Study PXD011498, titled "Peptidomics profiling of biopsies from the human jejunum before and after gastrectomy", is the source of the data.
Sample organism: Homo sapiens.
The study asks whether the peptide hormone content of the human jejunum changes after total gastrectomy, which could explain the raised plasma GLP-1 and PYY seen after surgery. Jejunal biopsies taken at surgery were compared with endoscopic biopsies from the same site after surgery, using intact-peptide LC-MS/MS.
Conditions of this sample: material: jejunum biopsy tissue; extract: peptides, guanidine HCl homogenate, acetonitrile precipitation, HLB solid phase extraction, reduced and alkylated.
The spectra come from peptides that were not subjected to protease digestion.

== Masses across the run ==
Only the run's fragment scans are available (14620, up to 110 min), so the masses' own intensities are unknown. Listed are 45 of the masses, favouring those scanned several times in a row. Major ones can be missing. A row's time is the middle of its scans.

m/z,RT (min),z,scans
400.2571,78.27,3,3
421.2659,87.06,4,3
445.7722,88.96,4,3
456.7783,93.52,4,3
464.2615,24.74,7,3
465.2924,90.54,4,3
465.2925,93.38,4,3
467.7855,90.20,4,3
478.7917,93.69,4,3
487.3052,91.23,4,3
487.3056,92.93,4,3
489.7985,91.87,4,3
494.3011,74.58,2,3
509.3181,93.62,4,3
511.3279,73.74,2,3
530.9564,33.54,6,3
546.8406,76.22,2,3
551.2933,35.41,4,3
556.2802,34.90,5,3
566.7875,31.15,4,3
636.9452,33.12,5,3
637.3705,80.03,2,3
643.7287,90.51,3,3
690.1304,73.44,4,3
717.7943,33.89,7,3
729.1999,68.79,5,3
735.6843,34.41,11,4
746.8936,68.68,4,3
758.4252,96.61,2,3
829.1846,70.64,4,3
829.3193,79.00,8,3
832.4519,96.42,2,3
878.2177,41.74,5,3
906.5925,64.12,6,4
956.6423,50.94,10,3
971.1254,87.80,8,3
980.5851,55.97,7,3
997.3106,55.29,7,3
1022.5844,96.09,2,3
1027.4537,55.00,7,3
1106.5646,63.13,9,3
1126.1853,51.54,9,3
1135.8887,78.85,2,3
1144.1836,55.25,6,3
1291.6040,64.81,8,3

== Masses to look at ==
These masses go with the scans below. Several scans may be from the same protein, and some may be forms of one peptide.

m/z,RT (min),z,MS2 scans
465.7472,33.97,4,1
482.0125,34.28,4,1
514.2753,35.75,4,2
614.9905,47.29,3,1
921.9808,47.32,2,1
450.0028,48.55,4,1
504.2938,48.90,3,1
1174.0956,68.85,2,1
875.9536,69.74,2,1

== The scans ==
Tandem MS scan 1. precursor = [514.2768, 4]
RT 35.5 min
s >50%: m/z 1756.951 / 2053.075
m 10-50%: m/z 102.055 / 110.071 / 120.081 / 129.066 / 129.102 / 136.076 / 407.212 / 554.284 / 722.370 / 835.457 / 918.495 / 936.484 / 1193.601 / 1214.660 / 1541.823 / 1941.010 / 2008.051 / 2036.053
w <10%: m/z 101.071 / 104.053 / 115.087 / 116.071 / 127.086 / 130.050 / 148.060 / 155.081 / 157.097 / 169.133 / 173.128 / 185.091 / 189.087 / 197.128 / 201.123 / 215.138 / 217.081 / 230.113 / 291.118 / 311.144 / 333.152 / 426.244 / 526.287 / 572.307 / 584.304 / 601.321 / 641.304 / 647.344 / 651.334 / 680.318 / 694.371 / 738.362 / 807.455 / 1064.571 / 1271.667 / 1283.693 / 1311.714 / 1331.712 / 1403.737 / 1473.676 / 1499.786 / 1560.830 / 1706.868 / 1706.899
Marked peaks: y1 = 148.060, y12 = 1403.737, y16 = 1941.010, b3 = 407.212, b4 = 554.284, b5 = 651.334, b6 = 722.370, b7 = 835.457, b9 = 1064.571, b10 = 1193.601, b14 = 1706.899, y1-H2O = 130.050, y2-H2O = 217.081, b8-H2O = 918.495, b13-NH3 = 1560.830, a4 = 526.287, a7 = 807.455, immonium Q = 101.071, immonium E = 102.055, immonium H = 110.071, immonium F = 120.081
Proposed peptide: [+42.0106]-AHRFPALTQEQKKELSE (90%)

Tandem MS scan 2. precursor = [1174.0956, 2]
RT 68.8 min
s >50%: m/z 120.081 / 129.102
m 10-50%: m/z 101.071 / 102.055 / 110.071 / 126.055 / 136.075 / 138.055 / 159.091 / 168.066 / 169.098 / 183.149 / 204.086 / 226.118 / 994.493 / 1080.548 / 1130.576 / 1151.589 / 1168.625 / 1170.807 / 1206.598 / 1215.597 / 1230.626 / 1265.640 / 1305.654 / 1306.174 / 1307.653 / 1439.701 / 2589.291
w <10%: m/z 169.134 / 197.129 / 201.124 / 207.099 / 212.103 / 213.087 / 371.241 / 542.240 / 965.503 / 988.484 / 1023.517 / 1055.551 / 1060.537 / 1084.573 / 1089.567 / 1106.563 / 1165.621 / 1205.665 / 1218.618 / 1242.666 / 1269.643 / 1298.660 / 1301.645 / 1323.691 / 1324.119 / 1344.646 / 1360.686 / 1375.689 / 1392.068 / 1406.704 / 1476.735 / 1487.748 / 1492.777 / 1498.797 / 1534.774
Marked peaks: none made
Proposed peptide: no peptide assigned

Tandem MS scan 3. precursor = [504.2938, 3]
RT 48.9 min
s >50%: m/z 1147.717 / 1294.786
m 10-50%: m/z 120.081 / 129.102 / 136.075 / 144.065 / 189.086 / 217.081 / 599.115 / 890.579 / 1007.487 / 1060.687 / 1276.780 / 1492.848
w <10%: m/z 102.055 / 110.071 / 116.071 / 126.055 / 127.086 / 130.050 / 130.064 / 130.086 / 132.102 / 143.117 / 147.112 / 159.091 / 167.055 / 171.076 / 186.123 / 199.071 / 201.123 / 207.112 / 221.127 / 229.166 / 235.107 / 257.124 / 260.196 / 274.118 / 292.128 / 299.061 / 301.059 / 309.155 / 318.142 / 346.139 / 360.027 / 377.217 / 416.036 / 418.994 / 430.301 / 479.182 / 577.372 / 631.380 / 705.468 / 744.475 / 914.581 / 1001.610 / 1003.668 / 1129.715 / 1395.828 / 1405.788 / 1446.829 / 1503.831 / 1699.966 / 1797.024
Marked peaks: y1 = 147.112, y2 = 260.196, y4 = 430.301, y5 = 577.372, y6 = 705.468, y8 = 890.579, y9 = 1003.668, y10 = 1060.687, y11 = 1147.717, y12 = 1294.786, y13 = 1395.828, b2 = 217.081, y1-H2O = 129.102, y1-NH3 = 130.086, y11-H2O = 1129.715, y12-H2O = 1276.780, b2-H2O = 199.071, b3-H2O = 346.139, a2 = 189.086, internal GK = 186.123, internal FS-CO = 207.112, internal FS = 235.107, internal FSG-H2O = 274.118, internal FSG = 292.128, immonium F = 120.081
Proposed peptide: DTFSGIGKKFGLLK (99%)

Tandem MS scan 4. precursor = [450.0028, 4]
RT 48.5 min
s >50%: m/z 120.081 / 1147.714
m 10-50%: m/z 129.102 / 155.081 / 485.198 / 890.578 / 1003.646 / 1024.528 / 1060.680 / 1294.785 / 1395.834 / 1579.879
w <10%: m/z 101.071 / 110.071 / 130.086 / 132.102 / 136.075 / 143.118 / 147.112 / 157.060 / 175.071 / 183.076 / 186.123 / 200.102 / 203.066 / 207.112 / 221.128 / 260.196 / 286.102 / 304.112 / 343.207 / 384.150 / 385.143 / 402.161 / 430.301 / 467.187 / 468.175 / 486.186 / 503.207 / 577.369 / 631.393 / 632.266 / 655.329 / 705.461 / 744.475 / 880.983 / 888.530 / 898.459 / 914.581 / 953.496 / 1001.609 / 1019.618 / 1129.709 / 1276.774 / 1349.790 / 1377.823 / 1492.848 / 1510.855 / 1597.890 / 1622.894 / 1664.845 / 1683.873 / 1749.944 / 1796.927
Against scan 3, the neutral mass is about 286.12 Da heavier. Shared peaks include that scan's y4, y5, y6, y8, y10, y11, y12 and y13. Moved by the same mass: scan 3's b2 to 503.207 (b5 here).
Marked peaks: y1 = 147.112, y2 = 260.196, y4 = 430.301, y5 = 577.369, y6 = 705.461, y8 = 890.578, y10 = 1060.680, y11 = 1147.714, y12 = 1294.785, y13 = 1395.834, y14 = 1510.855, y15 = 1597.890, b2 = 200.102, b4 = 402.161, b5 = 503.207, y1-H2O = 129.102, y1-NH3 = 130.086, y11-H2O = 1129.709, y12-H2O = 1276.774, y13-H2O = 1377.823, y14-H2O = 1492.848, y15-H2O = 1579.879, b2-NH3 = 183.076, b4-H2O = 384.150, b5-H2O = 485.198, b5-NH3 = 486.186, b6-H2O = 632.266, a1 = 101.071, internal SD-CO = 175.071, internal GK = 186.123, internal SD = 203.066, internal SDT-H2O = 286.102, internal SDT = 304.112, immonium F = 120.081
Proposed peptide: QASDTFSGIGKKFGLLK (99%)

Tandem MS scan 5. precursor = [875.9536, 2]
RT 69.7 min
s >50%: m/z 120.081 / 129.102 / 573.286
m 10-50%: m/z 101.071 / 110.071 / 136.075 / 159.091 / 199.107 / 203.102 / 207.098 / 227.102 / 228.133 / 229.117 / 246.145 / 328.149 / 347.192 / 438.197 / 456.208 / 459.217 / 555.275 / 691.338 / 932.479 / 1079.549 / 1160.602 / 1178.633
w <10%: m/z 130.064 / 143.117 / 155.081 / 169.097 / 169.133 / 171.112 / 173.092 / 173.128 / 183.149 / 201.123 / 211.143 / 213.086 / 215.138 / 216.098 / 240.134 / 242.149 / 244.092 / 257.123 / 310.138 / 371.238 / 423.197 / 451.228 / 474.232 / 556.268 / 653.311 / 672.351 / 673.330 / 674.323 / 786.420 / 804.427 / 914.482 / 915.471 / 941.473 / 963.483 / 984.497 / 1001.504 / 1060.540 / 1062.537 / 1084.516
Marked peaks: y2 = 246.145, y3 = 347.192, y5 = 573.286, y6 = 672.351, b2 = 173.092, b7 = 691.338, b8 = 804.427, b9 = 932.479, b10 = 1079.549, y2-H2O = 228.133, y2-NH3 = 229.117, y5-H2O = 555.275, b2-H2O = 155.081, b5-H2O = 474.232, b7-H2O = 673.330, b8-H2O = 786.420, b9-H2O = 914.482, b11-H2O = 1160.602, internal PE-CO = 199.107, internal PE = 227.102, internal LQ = 242.149, internal PET-H2O = 310.138, internal PET = 328.149, internal PETQ = 456.208, immonium Q = 101.071, immonium F = 120.081
Proposed peptide: TATFAQALQFVPETQV (99%)

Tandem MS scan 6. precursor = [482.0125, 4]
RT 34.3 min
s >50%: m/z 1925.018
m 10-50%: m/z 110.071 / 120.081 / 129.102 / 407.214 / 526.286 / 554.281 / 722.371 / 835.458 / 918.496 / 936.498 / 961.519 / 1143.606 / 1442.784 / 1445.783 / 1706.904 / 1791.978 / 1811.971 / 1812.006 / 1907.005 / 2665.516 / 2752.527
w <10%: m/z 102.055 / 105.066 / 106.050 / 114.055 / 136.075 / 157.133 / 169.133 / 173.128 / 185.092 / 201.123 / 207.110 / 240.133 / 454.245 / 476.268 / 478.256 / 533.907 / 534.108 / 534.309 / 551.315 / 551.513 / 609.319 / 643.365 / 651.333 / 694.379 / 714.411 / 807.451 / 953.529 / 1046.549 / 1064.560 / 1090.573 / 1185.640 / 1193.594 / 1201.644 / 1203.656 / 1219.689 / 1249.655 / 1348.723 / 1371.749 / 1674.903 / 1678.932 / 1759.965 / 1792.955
Compared with scan 1, the neutral mass is about 129.06 Da lighter. The peaks in common include scan 1's b3, b4, b5, b6, b7, b9, b10 and b14. Shifted by that mass: that scan's y16 to 1811.971 (y15 here).
Marked peaks: y1 = 106.050, y4 = 476.268, y9 = 1090.573, y10 = 1203.656, y12 = 1371.749, y14 = 1674.903, y15 = 1811.971, b1 = 114.055, b3 = 407.214, b4 = 554.281, b5 = 651.333, b6 = 722.371, b7 = 835.458, b8 = 936.498, b9 = 1064.560, b10 = 1193.594, b14 = 1706.904, y2-H2O = 201.123, y6-H2O = 714.411, y10-H2O = 1185.640, b8-H2O = 918.496, b9-H2O = 1046.549, a4 = 526.286, a6 = 694.379, prec = 1925.018, immonium E = 102.055, immonium H = 110.071, immonium F = 120.081
Proposed peptide: [+42.0106]-AHRFPALTQEQKKELS (99%)

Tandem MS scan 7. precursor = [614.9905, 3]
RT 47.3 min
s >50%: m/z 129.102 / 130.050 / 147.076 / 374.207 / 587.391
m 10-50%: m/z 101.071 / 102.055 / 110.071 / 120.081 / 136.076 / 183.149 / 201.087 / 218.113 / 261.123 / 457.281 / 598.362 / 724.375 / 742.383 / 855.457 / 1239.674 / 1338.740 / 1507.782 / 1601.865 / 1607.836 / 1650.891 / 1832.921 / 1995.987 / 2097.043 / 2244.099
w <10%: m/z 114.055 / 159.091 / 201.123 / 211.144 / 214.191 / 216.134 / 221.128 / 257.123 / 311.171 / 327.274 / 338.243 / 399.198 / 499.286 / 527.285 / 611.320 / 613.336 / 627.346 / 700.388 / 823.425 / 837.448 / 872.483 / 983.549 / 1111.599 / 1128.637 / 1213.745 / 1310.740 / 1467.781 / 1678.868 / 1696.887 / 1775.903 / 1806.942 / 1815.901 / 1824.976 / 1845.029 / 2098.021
Marked peaks: y1 = 147.076, y2 = 218.113, b1 = 114.055, b2 = 201.087, b5 = 499.286, b6 = 627.346, b8 = 855.457, b9 = 983.549, b11 = 1239.674, b12 = 1338.740, b13 = 1467.781, b16 = 1696.887, y1-NH3 = 130.050, b3-H2O = 311.171, b8-H2O = 837.448, b14-NH3 = 1507.782, b15-H2O = 1607.836, b16-H2O = 1678.868, a12 = 1310.740, immonium Q = 101.071, immonium E = 102.055
Proposed peptide: [+42.0106]-ASKGLQDLKQQVEGTAQ (99%)

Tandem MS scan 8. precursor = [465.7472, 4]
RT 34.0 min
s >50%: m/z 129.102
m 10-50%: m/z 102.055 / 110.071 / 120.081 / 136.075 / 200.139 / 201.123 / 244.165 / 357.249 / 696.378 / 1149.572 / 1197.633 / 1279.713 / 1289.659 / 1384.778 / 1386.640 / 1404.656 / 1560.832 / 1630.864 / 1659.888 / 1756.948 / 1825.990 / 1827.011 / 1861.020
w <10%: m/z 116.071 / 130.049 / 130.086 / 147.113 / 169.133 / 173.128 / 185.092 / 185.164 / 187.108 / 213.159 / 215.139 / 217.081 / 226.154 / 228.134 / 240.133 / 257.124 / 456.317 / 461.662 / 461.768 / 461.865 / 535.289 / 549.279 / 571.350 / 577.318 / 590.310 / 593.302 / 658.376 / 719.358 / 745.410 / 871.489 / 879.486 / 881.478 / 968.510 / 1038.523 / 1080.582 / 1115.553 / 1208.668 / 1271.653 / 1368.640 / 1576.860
Marked peaks: y1 = 147.113, y2 = 244.165, y3 = 357.249, y4 = 456.317, y5 = 571.350, y6 = 658.376, y7 = 745.410, b13 = 1404.656, y1-H2O = 129.102, y1-NH3 = 130.086, y2-H2O = 226.154, b8-H2O = 881.478, b9-H2O = 968.510, b10-H2O++ = 549.279, b13-H2O = 1386.640, a1 = 102.055
Proposed peptide: ETRDGKLVSESSDVLPK (90%)

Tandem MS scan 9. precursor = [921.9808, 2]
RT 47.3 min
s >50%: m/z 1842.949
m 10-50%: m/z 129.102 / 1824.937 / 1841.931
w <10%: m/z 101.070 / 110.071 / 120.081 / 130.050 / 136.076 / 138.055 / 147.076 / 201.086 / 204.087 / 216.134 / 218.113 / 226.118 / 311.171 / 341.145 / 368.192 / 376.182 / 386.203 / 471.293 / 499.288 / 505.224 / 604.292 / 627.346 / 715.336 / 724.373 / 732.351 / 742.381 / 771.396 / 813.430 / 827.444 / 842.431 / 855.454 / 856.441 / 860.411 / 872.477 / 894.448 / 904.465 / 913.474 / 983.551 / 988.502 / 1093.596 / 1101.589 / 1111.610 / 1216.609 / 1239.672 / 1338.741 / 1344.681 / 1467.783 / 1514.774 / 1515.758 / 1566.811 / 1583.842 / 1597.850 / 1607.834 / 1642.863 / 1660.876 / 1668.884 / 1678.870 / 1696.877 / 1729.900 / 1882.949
The same neutral mass as scan 7, in a different charge state and at about the same time. Shared peaks include scan 7's b8, b9, b11, b12, b13, b16, y1 and y2.
Marked peaks: y1 = 147.076, y2 = 218.113, y4 = 376.182, y5 = 505.224, y6 = 604.292, y7 = 732.351, y8 = 860.411, y9 = 988.502, y10 = 1101.589, y11 = 1216.609, y12 = 1344.681, y14 = 1514.774, y15 = 1642.863, y16 = 1729.900, b2 = 201.086, b4 = 386.203, b5 = 499.288, b6 = 627.346, b7 = 742.381, b8 = 855.454, b9 = 983.551, b10 = 1111.610, b11 = 1239.672, b12 = 1338.741, b13 = 1467.783, b15++ = 813.430, b16 = 1696.877, y1-NH3 = 130.050, y16-H2O++ = 856.441, b3-H2O = 311.171, b4-H2O = 368.192, b10-H2O = 1093.596, b15-H2O = 1607.834, b16-H2O = 1678.870, a5 = 471.293, a16 = 1668.884, prec-NH3++ = 913.474, prec = 1842.949, immonium Q = 101.070
Proposed peptide: [+42.0106]-ASKGLQDLKQQVEGTAQ (99%)

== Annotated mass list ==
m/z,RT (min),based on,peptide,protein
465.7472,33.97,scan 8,ETRDGKLVSESSDVLPK,KRT8 (or a close relative)
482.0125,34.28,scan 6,[+42.0106]-AHRFPALTQEQKKELS,ALDOB
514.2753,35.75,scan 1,[+42.0106]-AHRFPALTQEQKKELSE,ALDOB
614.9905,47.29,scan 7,[+42.0106]-ASKGLQDLKQQVEGTAQ,ADIRF
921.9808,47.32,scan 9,[+42.0106]-ASKGLQDLKQQVEGTAQ,ADIRF
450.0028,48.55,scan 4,QASDTFSGIGKKFGLLK,ADIRF
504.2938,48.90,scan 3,DTFSGIGKKFGLLK,ADIRF
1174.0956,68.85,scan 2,unknown,-
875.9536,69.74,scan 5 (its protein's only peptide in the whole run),TATFAQALQFVPETQV,UQCRC1 (rests on one peptide)

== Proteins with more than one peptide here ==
- Scans 1 and 6: 2 peptides of Fructose-bisphosphate aldolase B (ALDOB, P05062). These scans cover residues 2-18 of its 364 residues.
- Scans 3, 4, 7 and 9: 3 peptides of Adipogenesis regulatory factor (ADIRF, Q15847). These scans cover residues 2-18 and 60-76 of its 76 residues.